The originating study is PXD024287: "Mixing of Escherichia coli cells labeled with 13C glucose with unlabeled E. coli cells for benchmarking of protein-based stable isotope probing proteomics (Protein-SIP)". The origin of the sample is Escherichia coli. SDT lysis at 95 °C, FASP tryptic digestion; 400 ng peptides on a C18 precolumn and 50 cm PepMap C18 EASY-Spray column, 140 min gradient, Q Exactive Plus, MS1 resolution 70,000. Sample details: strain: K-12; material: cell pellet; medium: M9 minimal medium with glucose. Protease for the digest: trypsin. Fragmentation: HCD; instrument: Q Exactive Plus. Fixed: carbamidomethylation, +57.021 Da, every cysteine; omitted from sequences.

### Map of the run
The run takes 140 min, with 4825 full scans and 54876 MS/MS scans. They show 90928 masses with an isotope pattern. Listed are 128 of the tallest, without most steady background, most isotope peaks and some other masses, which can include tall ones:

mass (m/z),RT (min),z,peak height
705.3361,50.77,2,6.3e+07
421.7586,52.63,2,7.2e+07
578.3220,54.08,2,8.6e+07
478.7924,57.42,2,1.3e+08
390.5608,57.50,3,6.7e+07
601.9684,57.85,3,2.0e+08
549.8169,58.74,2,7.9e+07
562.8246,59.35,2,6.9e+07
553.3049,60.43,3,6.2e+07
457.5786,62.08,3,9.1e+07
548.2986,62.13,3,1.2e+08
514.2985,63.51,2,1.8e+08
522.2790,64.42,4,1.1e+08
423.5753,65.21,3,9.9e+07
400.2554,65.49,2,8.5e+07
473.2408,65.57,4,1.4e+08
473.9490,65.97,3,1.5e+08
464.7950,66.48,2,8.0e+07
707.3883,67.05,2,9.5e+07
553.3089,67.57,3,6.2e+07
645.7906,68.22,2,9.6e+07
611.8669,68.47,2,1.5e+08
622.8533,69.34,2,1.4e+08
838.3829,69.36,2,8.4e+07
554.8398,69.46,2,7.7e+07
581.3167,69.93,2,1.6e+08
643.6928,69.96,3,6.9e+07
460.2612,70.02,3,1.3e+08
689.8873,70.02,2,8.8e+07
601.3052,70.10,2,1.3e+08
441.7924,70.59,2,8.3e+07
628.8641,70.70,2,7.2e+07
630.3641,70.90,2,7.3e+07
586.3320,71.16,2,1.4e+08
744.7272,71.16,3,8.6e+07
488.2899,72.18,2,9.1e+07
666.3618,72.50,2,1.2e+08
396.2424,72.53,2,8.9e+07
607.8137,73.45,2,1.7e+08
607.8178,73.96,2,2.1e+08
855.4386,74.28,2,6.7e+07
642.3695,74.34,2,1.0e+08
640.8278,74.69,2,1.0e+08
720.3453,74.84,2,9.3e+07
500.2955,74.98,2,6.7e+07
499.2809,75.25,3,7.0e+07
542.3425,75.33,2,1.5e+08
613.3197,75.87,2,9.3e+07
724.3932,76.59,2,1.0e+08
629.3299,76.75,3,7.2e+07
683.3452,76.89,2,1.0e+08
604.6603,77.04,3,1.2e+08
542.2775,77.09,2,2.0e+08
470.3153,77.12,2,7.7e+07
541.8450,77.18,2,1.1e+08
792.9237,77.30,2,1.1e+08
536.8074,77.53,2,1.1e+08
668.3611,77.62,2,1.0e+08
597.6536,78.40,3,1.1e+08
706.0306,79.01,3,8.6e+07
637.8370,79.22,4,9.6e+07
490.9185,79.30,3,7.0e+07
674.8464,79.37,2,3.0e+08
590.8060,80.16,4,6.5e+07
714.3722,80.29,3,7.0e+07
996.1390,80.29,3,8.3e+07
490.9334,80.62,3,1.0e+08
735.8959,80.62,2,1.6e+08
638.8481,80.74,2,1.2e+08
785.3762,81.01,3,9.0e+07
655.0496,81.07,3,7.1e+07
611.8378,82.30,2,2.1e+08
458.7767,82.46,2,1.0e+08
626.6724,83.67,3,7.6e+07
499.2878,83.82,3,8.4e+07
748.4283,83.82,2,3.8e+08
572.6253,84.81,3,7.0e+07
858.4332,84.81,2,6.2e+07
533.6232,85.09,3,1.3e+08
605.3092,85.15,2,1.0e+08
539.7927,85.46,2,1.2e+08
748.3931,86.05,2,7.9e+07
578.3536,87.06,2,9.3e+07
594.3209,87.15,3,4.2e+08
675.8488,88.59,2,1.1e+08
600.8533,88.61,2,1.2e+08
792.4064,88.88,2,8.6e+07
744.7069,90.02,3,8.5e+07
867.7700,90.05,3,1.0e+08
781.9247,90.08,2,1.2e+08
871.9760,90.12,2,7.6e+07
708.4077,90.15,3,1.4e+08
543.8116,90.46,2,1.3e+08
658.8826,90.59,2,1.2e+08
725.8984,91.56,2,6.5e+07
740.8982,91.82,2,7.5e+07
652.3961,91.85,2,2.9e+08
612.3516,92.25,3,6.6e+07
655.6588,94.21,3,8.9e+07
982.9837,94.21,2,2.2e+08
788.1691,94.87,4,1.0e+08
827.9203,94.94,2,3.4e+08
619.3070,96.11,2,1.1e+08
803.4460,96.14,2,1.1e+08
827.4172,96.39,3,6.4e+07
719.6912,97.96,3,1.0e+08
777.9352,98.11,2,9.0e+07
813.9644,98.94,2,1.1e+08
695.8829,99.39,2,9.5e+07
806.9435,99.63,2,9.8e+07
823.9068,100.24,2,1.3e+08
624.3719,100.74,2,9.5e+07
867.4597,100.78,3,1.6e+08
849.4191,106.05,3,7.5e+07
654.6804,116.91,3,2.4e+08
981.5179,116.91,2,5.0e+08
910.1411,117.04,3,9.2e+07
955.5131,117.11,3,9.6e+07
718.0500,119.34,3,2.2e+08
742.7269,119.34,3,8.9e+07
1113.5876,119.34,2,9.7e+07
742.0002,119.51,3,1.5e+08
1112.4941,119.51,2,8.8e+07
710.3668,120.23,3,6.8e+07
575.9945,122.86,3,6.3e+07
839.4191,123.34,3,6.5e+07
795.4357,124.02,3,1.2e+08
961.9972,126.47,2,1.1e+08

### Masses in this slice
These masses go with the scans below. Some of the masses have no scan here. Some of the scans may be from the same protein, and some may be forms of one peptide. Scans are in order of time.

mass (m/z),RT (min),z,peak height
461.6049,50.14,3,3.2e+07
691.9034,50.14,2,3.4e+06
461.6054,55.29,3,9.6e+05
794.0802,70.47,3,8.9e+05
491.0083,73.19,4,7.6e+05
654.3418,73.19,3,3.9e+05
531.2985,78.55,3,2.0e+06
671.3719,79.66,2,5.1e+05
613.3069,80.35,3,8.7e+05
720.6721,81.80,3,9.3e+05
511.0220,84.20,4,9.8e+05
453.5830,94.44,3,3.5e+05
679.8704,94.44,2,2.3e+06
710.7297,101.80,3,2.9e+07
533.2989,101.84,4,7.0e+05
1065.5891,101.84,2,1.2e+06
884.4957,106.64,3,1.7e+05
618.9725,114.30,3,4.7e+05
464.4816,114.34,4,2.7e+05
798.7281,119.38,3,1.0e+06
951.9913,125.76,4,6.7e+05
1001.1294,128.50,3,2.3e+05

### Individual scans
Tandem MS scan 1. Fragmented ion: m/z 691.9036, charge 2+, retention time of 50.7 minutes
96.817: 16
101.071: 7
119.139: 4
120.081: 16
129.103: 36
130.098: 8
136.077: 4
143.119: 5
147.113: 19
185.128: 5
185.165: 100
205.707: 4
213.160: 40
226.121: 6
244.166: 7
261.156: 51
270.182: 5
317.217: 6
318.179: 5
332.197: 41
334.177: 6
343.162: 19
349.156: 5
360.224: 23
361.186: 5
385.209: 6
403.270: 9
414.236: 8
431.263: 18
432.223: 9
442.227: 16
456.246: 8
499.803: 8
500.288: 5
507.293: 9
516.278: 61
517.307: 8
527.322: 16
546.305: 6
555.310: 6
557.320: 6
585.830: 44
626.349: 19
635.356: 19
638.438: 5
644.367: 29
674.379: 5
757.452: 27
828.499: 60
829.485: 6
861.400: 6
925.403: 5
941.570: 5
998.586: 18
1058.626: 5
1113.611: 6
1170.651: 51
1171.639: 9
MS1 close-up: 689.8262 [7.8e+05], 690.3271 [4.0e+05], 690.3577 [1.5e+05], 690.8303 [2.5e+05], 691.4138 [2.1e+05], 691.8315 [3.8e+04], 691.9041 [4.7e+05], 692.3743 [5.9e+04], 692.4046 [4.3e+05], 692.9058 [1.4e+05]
Peak identities:
* 147.11 = y1
* 261.16 = y2
* 318.18 = y3
* 516.28 = y5
* 644.37 = y6
* 757.45 = y7
* 828.50 = y8
* 941.57 = y9
* 998.59 = y10
* 499.80 = y10^2+
* 1113.61 = y11
* 557.32 = y11^2+
* 1170.65 = y12
* 585.83 = y12^2+
* 635.36 = y13^2+
* 213.16 = b2
* 270.18 = b3
* 385.21 = b4
* 442.23 = b5
* 555.31 = b6
* 626.35 = b7
* 129.10 = y1-18
* 185.17 = a2
* 414.24 = a5
* 527.32 = a6
* 185.13 = int(IA)
* 343.16 = int(GDGI)
Assignment: IVGDGIAIKPTGNK (secure)
From: PTS system glucose-specific EIIA component (crr, P69783)

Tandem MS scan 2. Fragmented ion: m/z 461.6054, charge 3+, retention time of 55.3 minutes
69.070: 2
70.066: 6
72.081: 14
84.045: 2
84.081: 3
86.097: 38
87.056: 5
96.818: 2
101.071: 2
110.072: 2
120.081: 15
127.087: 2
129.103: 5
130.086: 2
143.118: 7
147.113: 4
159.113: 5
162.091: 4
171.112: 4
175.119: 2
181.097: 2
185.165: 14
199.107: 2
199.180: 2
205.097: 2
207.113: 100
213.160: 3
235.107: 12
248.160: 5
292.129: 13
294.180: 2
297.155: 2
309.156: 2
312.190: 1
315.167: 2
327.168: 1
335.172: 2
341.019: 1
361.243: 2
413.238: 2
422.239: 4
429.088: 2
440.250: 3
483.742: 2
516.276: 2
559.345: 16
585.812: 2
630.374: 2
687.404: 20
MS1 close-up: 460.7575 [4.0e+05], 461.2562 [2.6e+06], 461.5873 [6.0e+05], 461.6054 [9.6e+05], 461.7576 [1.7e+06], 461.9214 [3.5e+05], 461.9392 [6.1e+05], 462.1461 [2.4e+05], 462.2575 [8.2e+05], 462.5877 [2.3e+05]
Same neutral mass as scan 1, in a different charge state, but 5 min later. Recurring here: scan 1's b2, y1 and y5.
Peak identities:
* 147.11 = y1
* 516.28 = y5
* 213.16 = b2
* 129.10 = y1-18
* 130.09 = y1-17
* 185.17 = a2
* 70.07 = imm. P
* 72.08 = imm. V
* 84.08 = imm. K-17
* 86.10 = imm. L/I
* 87.06 = imm. N
Assignment: IVGDGIAIKPTGNK (uncertain)
From: PTS system glucose-specific EIIA component (crr, P69783), if the peptide is right
Probable second peptide in the scan: SFGAPTITK, charge 2, m/z 461.26; its peaks: b2 235.11, y2 248.16, b3 292.13, y3 361.24, y5 559.35, y7 687.40

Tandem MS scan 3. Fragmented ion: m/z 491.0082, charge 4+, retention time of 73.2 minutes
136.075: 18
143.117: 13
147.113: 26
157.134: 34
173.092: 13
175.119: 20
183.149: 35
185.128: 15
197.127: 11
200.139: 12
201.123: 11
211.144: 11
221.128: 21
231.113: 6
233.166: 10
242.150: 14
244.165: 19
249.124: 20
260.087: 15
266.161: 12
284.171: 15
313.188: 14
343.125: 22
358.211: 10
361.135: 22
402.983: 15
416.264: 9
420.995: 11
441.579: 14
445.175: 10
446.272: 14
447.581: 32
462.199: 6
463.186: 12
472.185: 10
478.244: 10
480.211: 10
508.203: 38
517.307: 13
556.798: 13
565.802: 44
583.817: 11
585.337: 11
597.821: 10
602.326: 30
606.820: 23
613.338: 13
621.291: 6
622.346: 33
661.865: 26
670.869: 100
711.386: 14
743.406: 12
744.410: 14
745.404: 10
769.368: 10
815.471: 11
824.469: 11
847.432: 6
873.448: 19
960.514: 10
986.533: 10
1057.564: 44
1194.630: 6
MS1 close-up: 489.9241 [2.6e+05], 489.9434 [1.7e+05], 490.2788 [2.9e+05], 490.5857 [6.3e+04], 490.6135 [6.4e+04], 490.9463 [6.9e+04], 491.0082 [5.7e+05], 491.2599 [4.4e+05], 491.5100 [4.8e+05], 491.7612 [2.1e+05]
Peak identities:
* 147.11 = y1
* 284.17 = y2
* 565.80 = y9^2+
* 622.35 = y10^2+
* 670.87 = y11^2+
* 447.58 = y11^3+
* 260.09 = b3
* 361.14 = b4
* 508.20 = b5
* 621.29 = b6
* 266.16 = y2-18
* 556.80 = y9-18^2+
* 613.34 = y10-18^2+
* 661.87 = y11-18^2+
* 343.13 = b4-18
* 480.21 = a5
* 136.08 = imm. Y
Assignment: SGDTFIPLYDRVEIAHK (secure)
From: N-acetylmuramoyl-L-alanine amidase AmiA (amiA, P36548)
Probable second peptide in the scan: ALQLGIEASNINPK, charge 3, m/z 489.94; its peaks: b2 185.13, y2 244.17, b3 313.19, y3 358.21, y5 585.34, y7 743.41

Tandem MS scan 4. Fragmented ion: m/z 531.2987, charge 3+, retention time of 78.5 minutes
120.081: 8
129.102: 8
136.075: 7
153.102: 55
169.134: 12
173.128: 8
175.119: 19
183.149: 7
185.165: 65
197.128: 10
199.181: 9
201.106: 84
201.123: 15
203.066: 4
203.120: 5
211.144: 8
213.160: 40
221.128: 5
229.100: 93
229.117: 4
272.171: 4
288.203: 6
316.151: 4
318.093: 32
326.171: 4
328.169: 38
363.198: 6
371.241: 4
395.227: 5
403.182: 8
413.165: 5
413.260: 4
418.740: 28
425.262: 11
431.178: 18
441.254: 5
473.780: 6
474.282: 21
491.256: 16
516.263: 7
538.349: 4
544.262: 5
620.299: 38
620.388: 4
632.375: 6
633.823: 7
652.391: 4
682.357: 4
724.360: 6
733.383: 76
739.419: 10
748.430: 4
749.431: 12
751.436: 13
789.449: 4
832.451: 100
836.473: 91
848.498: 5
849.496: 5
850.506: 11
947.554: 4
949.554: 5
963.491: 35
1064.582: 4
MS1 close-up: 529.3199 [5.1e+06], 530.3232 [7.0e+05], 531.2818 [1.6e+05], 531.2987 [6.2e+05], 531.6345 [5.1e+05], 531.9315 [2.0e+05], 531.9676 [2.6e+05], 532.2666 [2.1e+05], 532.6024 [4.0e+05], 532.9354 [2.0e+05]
Peak identities:
* 175.12 = y1
* 288.20 = y2
* 425.26 = y3
* 538.35 = y4
* 652.39 = y5
* 739.42 = y6
* 836.47 = y7
* 418.74 = y7^2+
* 949.55 = y8
* 1064.58 = y9
* 633.82 = y11^2+
* 213.16 = b2
* 185.17 = a2
* 316.15 = int(LSD)
* 318.09 = int(SDD)
* 326.17 = int(DLP)
* 431.18 = int(LSDD)
Assignment: VLLSDDLPSNIHLR (secure)
From: Glutathione import ATP-binding protein GsiA (gsiA, Q8X6W1)

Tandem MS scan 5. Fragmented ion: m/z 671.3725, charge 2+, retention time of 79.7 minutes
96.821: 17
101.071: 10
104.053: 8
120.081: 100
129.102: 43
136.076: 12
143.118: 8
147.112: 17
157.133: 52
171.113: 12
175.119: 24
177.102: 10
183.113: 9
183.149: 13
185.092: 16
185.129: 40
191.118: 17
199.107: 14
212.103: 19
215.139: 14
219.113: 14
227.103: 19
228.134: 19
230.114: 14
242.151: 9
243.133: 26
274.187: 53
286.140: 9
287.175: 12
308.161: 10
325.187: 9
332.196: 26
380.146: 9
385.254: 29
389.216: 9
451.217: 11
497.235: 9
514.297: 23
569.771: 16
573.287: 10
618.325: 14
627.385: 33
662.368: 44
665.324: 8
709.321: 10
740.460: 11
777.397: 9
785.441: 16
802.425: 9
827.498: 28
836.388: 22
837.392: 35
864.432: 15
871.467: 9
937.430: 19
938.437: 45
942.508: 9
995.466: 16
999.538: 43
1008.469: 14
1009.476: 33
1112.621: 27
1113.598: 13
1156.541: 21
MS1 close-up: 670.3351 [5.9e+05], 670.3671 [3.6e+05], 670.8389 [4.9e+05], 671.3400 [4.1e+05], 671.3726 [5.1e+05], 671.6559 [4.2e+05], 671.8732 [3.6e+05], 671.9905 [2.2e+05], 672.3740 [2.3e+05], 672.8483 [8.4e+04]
Peak identities:
* 175.12 = y1
* 385.25 = y3
* 514.30 = y4
* 627.39 = y5
* 740.46 = y6
* 827.50 = y7
* 942.51 = y8
* 999.54 = y9
* 1112.62 = y10
* 230.11 = b2
* 212.10 = b2-18
* 325.19 = b3-18
* 497.24 = b5-18
* 101.07 = a1
* 662.37 = parent-18^2+
* 286.14 = int(IGD)
Assignment: QTIGDSIIEPLR (secure)
From: Glutathione import ATP-binding protein GsiA (gsiA, Q8X6W1)

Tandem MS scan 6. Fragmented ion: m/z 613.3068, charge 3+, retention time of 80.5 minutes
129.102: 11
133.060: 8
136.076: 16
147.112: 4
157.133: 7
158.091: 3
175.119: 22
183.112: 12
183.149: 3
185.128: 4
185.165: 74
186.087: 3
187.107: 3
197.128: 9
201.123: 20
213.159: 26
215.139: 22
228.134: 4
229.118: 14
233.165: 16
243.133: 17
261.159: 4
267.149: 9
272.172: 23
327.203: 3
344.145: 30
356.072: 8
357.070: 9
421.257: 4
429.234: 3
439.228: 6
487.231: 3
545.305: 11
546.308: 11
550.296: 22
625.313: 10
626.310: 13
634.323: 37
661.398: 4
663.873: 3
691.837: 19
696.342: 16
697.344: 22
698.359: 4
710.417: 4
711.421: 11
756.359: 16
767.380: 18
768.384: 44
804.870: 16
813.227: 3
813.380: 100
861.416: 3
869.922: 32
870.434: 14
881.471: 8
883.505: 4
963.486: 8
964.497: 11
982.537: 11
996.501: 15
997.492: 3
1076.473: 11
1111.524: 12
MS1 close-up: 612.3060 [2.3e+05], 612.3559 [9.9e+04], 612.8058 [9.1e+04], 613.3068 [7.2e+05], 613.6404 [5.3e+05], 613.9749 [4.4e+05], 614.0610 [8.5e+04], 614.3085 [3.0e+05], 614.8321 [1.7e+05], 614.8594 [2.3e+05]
Peak identities:
* 175.12 = y1
* 421.26 = y3
* 550.30 = y4
* 634.32 = y10^2+
* 691.84 = y11^2+
* 756.36 = y12^2+
* 813.38 = y13^2+
* 869.92 = y14^2+
* 213.16 = b2
* 327.20 = b3
* 158.09 = y1-17
* 625.31 = y10-18^2+
* 804.87 = y13-17^2+
* 861.42 = y14-17^2+
* 185.17 = a2
* 228.13 = int(LN)
Assignment: VLNEDGLRFEDEFVR (secure)
From: UDP-3-O-acyl-N-acetylglucosamine deacetylase (lpxC, P0A727)

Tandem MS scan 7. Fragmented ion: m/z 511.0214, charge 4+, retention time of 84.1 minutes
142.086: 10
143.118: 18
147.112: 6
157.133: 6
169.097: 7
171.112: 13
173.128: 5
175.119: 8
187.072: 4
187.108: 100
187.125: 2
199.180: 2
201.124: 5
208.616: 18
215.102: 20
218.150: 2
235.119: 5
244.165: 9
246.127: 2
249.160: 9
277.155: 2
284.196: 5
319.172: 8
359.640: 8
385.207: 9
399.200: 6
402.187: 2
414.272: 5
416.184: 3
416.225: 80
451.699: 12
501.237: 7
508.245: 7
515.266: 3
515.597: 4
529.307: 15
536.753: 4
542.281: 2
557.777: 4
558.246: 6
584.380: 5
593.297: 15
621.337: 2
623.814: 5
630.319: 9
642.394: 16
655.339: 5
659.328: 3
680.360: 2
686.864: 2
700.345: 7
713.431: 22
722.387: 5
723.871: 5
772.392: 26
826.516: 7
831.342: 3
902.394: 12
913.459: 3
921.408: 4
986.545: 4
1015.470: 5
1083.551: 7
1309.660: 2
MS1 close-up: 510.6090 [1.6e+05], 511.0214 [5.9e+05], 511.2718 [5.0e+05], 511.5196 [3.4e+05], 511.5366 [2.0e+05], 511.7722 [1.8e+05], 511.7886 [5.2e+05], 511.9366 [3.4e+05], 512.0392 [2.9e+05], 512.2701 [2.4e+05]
Peak identities:
* 175.12 = y1
* 319.17 = y3
* 416.23 = y4
* 208.62 = y4^2+
* 529.31 = y5
* 642.39 = y6
* 713.43 = y7
* 826.52 = y8
* 986.55 = y9
* 1309.66 = y12
* 655.34 = y12^2+
* 723.87 = y13^2+
* 772.39 = y14^2+
* 515.27 = y14^3+
* 215.10 = b2
* 385.21 = b4
* 700.35 = b13^2+
* 399.20 = y4-17
* 187.11 = a2
* 143.12 = int(LG-28)
* 171.11 = int(LG)
* 187.07 = int(DA)
* 235.12 = int(PH)
* 284.20 = int(LGI)
* 515.60 = y14^3+ 13C
Assignment: DVLGIPHDAHCLALLPGSR (secure)
From: Lipid-A-disaccharide synthase (lpxB, P10441)

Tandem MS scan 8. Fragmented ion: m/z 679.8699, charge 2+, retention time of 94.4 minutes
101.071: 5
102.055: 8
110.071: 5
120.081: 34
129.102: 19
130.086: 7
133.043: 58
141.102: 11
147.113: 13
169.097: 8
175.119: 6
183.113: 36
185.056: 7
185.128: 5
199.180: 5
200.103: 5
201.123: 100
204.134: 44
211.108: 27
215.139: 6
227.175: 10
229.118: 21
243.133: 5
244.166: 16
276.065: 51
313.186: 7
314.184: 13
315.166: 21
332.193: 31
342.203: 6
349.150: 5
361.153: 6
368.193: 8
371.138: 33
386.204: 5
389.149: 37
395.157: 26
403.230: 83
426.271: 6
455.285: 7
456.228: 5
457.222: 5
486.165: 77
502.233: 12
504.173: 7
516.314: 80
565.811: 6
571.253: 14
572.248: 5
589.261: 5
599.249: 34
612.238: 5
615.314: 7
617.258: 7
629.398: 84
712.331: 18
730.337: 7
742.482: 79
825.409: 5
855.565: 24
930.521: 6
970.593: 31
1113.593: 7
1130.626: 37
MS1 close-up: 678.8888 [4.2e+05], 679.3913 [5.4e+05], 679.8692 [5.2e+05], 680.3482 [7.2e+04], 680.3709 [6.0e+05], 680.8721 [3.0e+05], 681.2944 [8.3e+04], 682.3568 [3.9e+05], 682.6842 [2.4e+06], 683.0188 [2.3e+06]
Peak identities:
* 147.11 = y1
* 204.13 = y2
* 332.19 = y3
* 403.23 = y4
* 516.31 = y5
* 629.40 = y6
* 742.48 = y7
* 855.57 = y8
* 970.59 = y9
* 1130.63 = y10
* 565.81 = y10^2+
* 229.12 = b2
* 389.15 = b3
* 504.17 = b4
* 617.26 = b5
* 730.34 = b6
* 129.10 = y1-18
* 130.09 = y1-17
* 314.18 = y3-18
* 315.17 = y3-17
* 386.20 = y4-17
* 1113.59 = y10-17
* 211.11 = b2-18
* 371.14 = b3-18
* 486.17 = b4-18
* 599.25 = b5-18
* 712.33 = b6-18
* 102.06 = a1
* 201.12 = a2
* 361.15 = a3
* 589.26 = a5
* 185.13 = int(LA)
* 199.18 = int(LL-28)
* 200.10 = int(AQ)
* 227.18 = int(LL)
* 276.07 = int(CD)
* 313.19 = int(LAQ)
* 342.20 = int(DLL)
* 426.27 = int(LLAQ)
* 455.29 = int(DLLL)
* 502.23 = int(CDLL)
* 101.07 = imm. Q
* 133.04 = imm. C(cam)
Assignment: EVCDLLLLAQGK (secure)
From: 3-deoxy-D-manno-octulosonate 8-phosphate phosphatase KdsC (kdsC, P0ABZ5)

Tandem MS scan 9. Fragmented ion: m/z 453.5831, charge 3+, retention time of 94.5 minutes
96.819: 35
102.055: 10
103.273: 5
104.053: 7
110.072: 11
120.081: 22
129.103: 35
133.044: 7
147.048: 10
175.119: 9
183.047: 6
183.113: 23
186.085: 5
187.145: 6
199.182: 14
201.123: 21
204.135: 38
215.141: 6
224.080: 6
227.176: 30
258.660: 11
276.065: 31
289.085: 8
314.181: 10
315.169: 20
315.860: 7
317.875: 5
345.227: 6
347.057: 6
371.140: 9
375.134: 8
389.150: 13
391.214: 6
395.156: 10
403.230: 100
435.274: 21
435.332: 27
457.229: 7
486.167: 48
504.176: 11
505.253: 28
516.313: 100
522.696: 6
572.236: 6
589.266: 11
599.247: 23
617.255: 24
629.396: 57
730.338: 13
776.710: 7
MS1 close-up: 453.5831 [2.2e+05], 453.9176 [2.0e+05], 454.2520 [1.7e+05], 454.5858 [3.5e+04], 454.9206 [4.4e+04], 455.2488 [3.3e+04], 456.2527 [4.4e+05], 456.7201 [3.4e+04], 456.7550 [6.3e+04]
Same neutral mass as scan 8, in a different charge state and at about the same time. The peaks in common include that scan's b3, b4, b5, b6, y2, y4, y5 and y6.
Peak identities:
* 204.14 = y2
* 403.23 = y4
* 516.31 = y5
* 258.66 = y5^2+
* 629.40 = y6
* 389.15 = b3
* 504.18 = b4
* 617.26 = b5
* 730.34 = b6
* 129.10 = y1-18
* 314.18 = y3-18
* 315.17 = y3-17
* 371.14 = b3-18
* 486.17 = b4-18
* 599.25 = b5-18
* 102.06 = a1
* 201.12 = a2
* 589.27 = a5
* 186.09 = int(QG)
* 199.18 = int(LL-28)
* 227.18 = int(LL)
* 276.07 = int(CD)
* 375.13 = int(VCD)
* 133.04 = imm. C(cam)
Assignment: EVCDLLLLAQGK (secure)
From: 3-deoxy-D-manno-octulosonate 8-phosphate phosphatase KdsC (kdsC, P0ABZ5)

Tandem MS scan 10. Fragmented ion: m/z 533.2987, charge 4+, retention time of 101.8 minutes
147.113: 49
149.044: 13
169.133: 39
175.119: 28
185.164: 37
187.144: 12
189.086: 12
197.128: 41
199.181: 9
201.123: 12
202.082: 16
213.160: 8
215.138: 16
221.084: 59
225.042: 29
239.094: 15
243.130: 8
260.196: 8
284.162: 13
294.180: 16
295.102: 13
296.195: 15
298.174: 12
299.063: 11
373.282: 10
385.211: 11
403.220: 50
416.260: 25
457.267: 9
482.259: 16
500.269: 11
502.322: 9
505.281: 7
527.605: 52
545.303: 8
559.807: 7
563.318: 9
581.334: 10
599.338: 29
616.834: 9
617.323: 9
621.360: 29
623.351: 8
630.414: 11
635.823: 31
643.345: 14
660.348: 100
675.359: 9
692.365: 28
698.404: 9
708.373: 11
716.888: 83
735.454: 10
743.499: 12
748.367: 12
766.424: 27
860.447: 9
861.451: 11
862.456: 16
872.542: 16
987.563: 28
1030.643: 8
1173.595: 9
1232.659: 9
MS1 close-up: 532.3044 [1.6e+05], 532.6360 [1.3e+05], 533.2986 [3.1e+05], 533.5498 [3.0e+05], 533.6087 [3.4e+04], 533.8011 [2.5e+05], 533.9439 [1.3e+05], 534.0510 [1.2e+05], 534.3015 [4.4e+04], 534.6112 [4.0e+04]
Peak identities:
* 147.11 = y1
* 260.20 = y2
* 373.28 = y3
* 187.14 = y3^2+
* 502.32 = y4
* 630.41 = y5
* 743.50 = y6
* 872.54 = y7
* 987.56 = y8
* 559.81 = y9^2+
* 1232.66 = y10
* 616.83 = y10^2+
* 660.35 = y11^2+
* 716.89 = y12^2+
* 766.42 = y13^2+
* 189.09 = b2
* 403.22 = b4
* 500.27 = b5
* 599.34 = b6
* 698.40 = b7
* 708.37 = y12-17^2+
* 284.16 = b3-18
* 385.21 = b4-18
* 482.26 = b5-18
* 581.33 = b6-18
* 169.13 = int(PV-28)
* 185.16 = int(VI-28)
* 197.13 = int(PV)
* 201.12 = int(IS)
* 202.08 = int(SN)
* 213.16 = int(VI)
* 215.14 = int(TL)
* 296.20 = int(PVV)
* 298.17 = int(TPV)
Assignment: STLTPVVISNMDEIKELIK (secure)
From: PTS system glucose-specific EIIA component (crr, P69783)

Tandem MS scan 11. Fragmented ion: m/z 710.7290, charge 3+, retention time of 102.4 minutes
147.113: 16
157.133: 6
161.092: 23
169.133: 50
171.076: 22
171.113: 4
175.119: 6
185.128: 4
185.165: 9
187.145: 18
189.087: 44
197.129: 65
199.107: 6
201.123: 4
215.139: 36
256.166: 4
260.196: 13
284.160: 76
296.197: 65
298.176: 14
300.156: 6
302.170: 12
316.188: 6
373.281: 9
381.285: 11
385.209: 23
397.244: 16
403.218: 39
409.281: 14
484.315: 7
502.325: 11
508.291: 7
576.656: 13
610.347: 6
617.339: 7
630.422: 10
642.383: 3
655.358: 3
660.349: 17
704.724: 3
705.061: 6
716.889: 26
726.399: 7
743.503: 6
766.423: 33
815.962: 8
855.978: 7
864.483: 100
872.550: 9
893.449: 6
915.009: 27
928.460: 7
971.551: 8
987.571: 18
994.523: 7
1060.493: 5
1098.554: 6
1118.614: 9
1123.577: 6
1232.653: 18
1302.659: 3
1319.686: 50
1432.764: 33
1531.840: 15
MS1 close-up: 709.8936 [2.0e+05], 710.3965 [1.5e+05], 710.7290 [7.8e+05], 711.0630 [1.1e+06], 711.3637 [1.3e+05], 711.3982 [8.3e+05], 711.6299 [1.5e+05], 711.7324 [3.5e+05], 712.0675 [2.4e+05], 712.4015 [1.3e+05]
The same neutral mass as scan 10, at another charge. The peaks in common include that scan's y5, y6, y7, y8, y10, y11^2+, y12^2+ and y13^2+.
Peak identities:
* 147.11 = y1
* 260.20 = y2
* 373.28 = y3
* 187.15 = y3^2+
* 502.33 = y4
* 630.42 = y5
* 743.50 = y6
* 872.55 = y7
* 987.57 = y8
* 1118.61 = y9
* 1232.65 = y10
* 1319.69 = y11
* 660.35 = y11^2+
* 1432.76 = y12
* 716.89 = y12^2+
* 1531.84 = y13
* 766.42 = y13^2+
* 815.96 = y14^2+
* 864.48 = y15^2+
* 915.01 = y16^2+
* 971.55 = y17^2+
* 189.09 = b2
* 302.17 = b3
* 403.22 = b4
* 484.32 = y4-18
* 1302.66 = y11-17
* 855.98 = y15-17^2+
* 171.08 = b2-18
* 284.16 = b3-18
* 385.21 = b4-18
* 161.09 = a2
* 704.72 = parent-18^3+
* 705.06 = parent-17^3+
* 169.13 = int(PV-28)
* 171.11 = int(TP-28)
* 197.13 = int(PV)
* 199.11 = int(TP)
* 201.12 = int(IS)
* 215.14 = int(TL)
* 296.20 = int(PVV)
* 298.18 = int(TPV)
* 316.19 = int(TLT)
* 397.24 = int(TPVV)
* 409.28 = int(PVVI)
Assignment: STLTPVVISNMDEIKELIK (secure)
From: PTS system glucose-specific EIIA component (crr, P69783)
Probable second peptide in the scan: DTETDSRLDGLSDAFSVFR, charge 3, m/z 711.00; its peaks: y1 175.12, y4 508.29, y5 655.36, y6 726.40, y10 1098.55

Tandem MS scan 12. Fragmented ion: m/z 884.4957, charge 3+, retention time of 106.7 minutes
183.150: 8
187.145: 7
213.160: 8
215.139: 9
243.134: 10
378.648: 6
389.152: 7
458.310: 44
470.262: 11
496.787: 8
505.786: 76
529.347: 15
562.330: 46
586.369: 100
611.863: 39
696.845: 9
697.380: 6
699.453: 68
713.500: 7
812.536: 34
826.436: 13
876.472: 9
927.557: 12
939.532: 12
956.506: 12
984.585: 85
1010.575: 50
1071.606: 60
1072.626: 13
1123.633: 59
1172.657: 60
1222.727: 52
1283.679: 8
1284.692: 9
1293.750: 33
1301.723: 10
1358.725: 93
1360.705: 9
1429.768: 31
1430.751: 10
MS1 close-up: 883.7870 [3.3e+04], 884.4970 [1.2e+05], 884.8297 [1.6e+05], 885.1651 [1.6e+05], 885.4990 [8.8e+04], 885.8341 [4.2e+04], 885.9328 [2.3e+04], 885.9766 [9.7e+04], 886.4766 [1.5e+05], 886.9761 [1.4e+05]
Peak identities:
* 458.31 = y4
* 529.35 = y5
* 586.37 = y6
* 699.45 = y7
* 812.54 = y8
* 927.56 = y9
* 984.59 = y10
* 1071.61 = y11
* 1172.66 = y12
* 1301.72 = y13
* 1358.73 = y14
* 1429.77 = y15
* 826.44 = b7
* 939.53 = b8
* 470.26 = b8^2+
* 1010.58 = b9
* 505.79 = b9^2+
* 1123.63 = b10
* 562.33 = b10^2+
* 1222.73 = b11
* 611.86 = b11^2+
* 1293.75 = b12
* 1283.68 = y13-18
* 1284.69 = y13-17
* 496.79 = b9-18^2+
* 187.15 = int(LT-28)
* 213.16 = int(LV)
* 215.14 = int(LT)
Assignment: TEQRPLTIALVAGETSGDILGAGLIR (secure)
From: Lipid-A-disaccharide synthase (lpxB, P10441)

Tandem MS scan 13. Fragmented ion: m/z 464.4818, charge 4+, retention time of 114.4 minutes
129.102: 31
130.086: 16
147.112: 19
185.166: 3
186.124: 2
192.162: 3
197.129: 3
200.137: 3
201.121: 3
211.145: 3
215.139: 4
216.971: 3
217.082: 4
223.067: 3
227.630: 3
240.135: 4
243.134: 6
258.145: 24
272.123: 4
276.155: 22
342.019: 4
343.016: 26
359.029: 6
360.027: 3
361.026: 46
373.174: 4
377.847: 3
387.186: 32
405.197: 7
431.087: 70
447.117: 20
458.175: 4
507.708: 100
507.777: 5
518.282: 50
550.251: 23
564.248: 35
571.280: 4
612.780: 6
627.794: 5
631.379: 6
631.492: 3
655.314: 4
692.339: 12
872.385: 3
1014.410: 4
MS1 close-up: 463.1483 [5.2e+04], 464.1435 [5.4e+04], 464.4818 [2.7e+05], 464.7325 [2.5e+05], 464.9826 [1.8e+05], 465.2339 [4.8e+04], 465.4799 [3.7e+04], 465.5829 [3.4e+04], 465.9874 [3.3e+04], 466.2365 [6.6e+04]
Peak identities:
* 147.11 = y1
* 276.16 = y2
* 405.20 = y3
* 518.28 = y4
* 571.28 = y9^2+
* 692.34 = y11^2+
* 272.12 = b3
* 373.17 = b4
* 1014.41 = b9
* 130.09 = y1-17
* 258.15 = y2-18
* 387.19 = y3-18
* 129.10 = a2
Assignment: VGDTVIEFDLPLLEEK, carrying a calcium ion in place of two protons (+37.947 Da) at an undetermined site (probable)
From: PTS system glucose-specific EIIA component (crr, P69783)

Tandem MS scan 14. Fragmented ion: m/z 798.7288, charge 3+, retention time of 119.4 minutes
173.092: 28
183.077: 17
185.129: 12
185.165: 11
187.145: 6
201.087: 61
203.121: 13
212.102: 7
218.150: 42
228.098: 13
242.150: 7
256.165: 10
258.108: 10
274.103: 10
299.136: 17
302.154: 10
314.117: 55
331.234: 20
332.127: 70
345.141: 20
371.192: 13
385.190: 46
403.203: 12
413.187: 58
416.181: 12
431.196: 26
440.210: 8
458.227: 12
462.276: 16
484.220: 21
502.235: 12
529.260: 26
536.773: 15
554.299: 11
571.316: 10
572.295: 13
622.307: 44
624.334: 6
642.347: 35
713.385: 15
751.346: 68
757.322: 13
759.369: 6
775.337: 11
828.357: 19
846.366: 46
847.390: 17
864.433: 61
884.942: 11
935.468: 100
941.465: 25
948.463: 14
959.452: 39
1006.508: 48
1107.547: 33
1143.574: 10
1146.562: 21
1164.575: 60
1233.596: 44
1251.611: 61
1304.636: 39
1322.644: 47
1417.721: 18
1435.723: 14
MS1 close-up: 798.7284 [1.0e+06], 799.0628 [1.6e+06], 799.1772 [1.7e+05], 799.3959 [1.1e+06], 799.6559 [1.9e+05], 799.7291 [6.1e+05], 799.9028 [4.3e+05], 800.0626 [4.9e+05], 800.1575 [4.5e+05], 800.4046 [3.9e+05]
Peak identities:
* 218.15 = y2
* 331.23 = y3
* 462.28 = y4
* 622.31 = y5
* 751.35 = y6
* 864.43 = y7
* 935.47 = y8
* 1006.51 = y9
* 1107.55 = y10
* 1164.58 = y11
* 1251.61 = y12
* 1322.64 = y13
* 1435.72 = y14
* 201.09 = b2
* 332.13 = b3
* 431.20 = b4
* 502.24 = b5
* 775.34 = b8
* 846.37 = b9
* 959.45 = b10
* 1143.57 = b12
* 1146.56 = y11-18
* 1233.60 = y12-18
* 1304.64 = y13-18
* 1417.72 = y14-18
* 183.08 = b2-18
* 314.12 = b3-18
* 413.19 = b4-18
* 484.22 = b5-18
* 757.32 = b8-18
* 828.36 = b9-18
* 173.09 = a2
* 403.20 = a4
* 185.13 = int(AL)
* 256.17 = int(AAL)
* 258.11 = int(DAA)
* 274.10 = int(ASD)
* 302.15 = int(AMV)
* 345.14 = int(ASDA)
* 371.19 = int(DAAL)
Assignment: EAMVASDAALLASGTAALECMLAK (secure)
From: Lipid-A-disaccharide synthase (lpxB, P10441)

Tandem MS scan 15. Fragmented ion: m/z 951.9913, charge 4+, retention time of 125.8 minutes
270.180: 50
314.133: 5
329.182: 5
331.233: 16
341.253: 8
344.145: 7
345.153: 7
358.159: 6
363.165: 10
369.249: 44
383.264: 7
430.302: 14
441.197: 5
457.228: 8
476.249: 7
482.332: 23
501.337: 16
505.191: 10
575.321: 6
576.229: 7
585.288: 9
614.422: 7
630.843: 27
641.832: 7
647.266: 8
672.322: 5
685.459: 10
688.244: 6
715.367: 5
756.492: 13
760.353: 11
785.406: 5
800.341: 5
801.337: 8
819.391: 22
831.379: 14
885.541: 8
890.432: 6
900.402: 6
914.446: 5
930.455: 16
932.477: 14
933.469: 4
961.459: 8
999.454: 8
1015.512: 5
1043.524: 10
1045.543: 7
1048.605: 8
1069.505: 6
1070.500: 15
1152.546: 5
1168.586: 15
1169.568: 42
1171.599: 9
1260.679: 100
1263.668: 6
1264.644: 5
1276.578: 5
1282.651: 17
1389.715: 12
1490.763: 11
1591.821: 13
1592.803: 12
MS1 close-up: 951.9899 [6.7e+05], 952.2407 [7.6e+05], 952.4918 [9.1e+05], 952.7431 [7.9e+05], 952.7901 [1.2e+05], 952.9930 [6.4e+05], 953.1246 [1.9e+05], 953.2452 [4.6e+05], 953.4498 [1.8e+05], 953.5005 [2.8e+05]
Peak identities: no assignments
Assignment: none found

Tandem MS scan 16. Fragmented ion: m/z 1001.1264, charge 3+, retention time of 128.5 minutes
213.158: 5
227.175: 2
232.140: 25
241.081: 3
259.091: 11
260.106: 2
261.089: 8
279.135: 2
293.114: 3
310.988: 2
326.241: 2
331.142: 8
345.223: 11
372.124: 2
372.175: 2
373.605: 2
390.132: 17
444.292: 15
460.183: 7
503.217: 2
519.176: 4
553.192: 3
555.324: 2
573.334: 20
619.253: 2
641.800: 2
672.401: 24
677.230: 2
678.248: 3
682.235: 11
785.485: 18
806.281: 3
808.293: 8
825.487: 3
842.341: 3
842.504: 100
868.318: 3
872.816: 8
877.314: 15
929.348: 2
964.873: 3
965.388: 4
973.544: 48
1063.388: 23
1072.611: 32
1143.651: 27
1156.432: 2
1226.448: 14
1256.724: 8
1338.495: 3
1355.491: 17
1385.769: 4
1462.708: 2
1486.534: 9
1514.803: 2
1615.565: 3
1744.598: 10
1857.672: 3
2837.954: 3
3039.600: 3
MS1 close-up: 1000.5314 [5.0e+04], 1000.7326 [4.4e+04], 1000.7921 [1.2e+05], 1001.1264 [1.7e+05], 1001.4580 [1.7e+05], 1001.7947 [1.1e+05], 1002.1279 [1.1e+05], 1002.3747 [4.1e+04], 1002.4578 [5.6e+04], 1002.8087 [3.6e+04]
Peak identities:
* 232.14 = y2
* 345.22 = y3
* 444.29 = y4
* 573.33 = y5
* 672.40 = y6
* 785.49 = y7
* 842.50 = y8
* 973.54 = y9
* 1072.61 = y10
* 1143.65 = y11
* 1256.72 = y12
* 1385.77 = y13
* 1514.80 = y14
* 260.11 = b2
* 331.14 = b3
* 460.18 = b4
* 677.23 = b6
* 806.28 = b7
* 877.31 = b8
* 1063.39 = b9
* 1226.45 = b10
* 1355.49 = b11
* 1486.53 = b12
* 1615.57 = b13
* 1744.60 = b14
* 1857.67 = b15
* 555.32 = y5-18
* 825.49 = y8-17
* 213.16 = int(IV)
* 241.08 = int(EE-18)
* 259.09 = int(EE)
* 261.09 = int(EM)
* 372.18 = int(EEL)
* 390.13 = int(EME)
* 503.22 = int(MEEL)
* 519.18 = int(EMEE)
* 553.19 = int(YEME)
Assignment: MQAEGCEAWYEMEELAVMGIVEVLGR with an M+1 precursor (secure)
From: Lipid-A-disaccharide synthase (lpxB, P10441)

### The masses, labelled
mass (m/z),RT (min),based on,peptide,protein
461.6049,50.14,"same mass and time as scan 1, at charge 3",IVGDGIAIKPTGNK,crr
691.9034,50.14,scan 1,IVGDGIAIKPTGNK,crr
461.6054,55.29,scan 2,IVGDGIAIKPTGNK (uncertain),"crr, if the peptide is right"
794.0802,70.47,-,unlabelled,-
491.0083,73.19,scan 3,SGDTFIPLYDRVEIAHK,amiA
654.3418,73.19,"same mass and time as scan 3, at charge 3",SGDTFIPLYDRVEIAHK,amiA
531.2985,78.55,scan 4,VLLSDDLPSNIHLR,gsiA
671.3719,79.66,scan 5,QTIGDSIIEPLR,gsiA
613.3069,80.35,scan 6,VLNEDGLRFEDEFVR,lpxC
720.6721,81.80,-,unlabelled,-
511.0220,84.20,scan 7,DVLGIPHDAHCLALLPGSR,lpxB
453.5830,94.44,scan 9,EVCDLLLLAQGK,kdsC
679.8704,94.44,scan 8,EVCDLLLLAQGK,kdsC
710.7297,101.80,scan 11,STLTPVVISNMDEIKELIK,crr
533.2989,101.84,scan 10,STLTPVVISNMDEIKELIK,crr
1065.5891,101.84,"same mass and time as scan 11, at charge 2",STLTPVVISNMDEIKELIK,crr
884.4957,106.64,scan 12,TEQRPLTIALVAGETSGDILGAGLIR,lpxB
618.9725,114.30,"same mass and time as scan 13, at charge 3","VGDTVIEFDLPLLEEK plus a calcium ion in place of two protons (+37.947 Da), site not determined",crr
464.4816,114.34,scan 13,VGDTVIEFDLPLLEEK with a calcium ion in place of two protons (+37.947 Da); the site is not settled,crr
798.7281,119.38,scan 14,EAMVASDAALLASGTAALECMLAK,lpxB
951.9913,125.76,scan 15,unlabelled,-
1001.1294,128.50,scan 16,MQAEGCEAWYEMEELAVMGIVEVLGR with an M+1 precursor,lpxB

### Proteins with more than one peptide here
- Scans 1, 10, 11 and 13: 3 peptides of PTS system glucose-specific EIIA component (crr, P69783). These scans cover residues 46-59, 116-131 and 134-152 of its 169 residues. Scan 2 may belong here too.
- Scans 4 and 5: 2 peptides of Glutathione import ATP-binding protein GsiA (gsiA, Q8X6W1). These scans cover residues 418-429 and 580-593 of its 623 residues.
- Scans 7, 12, 14 and 16: 4 peptides of Lipid-A-disaccharide synthase (lpxB, P10441). These scans cover residues 2-27, 46-71, 183-201 and 263-286 of its 382 residues.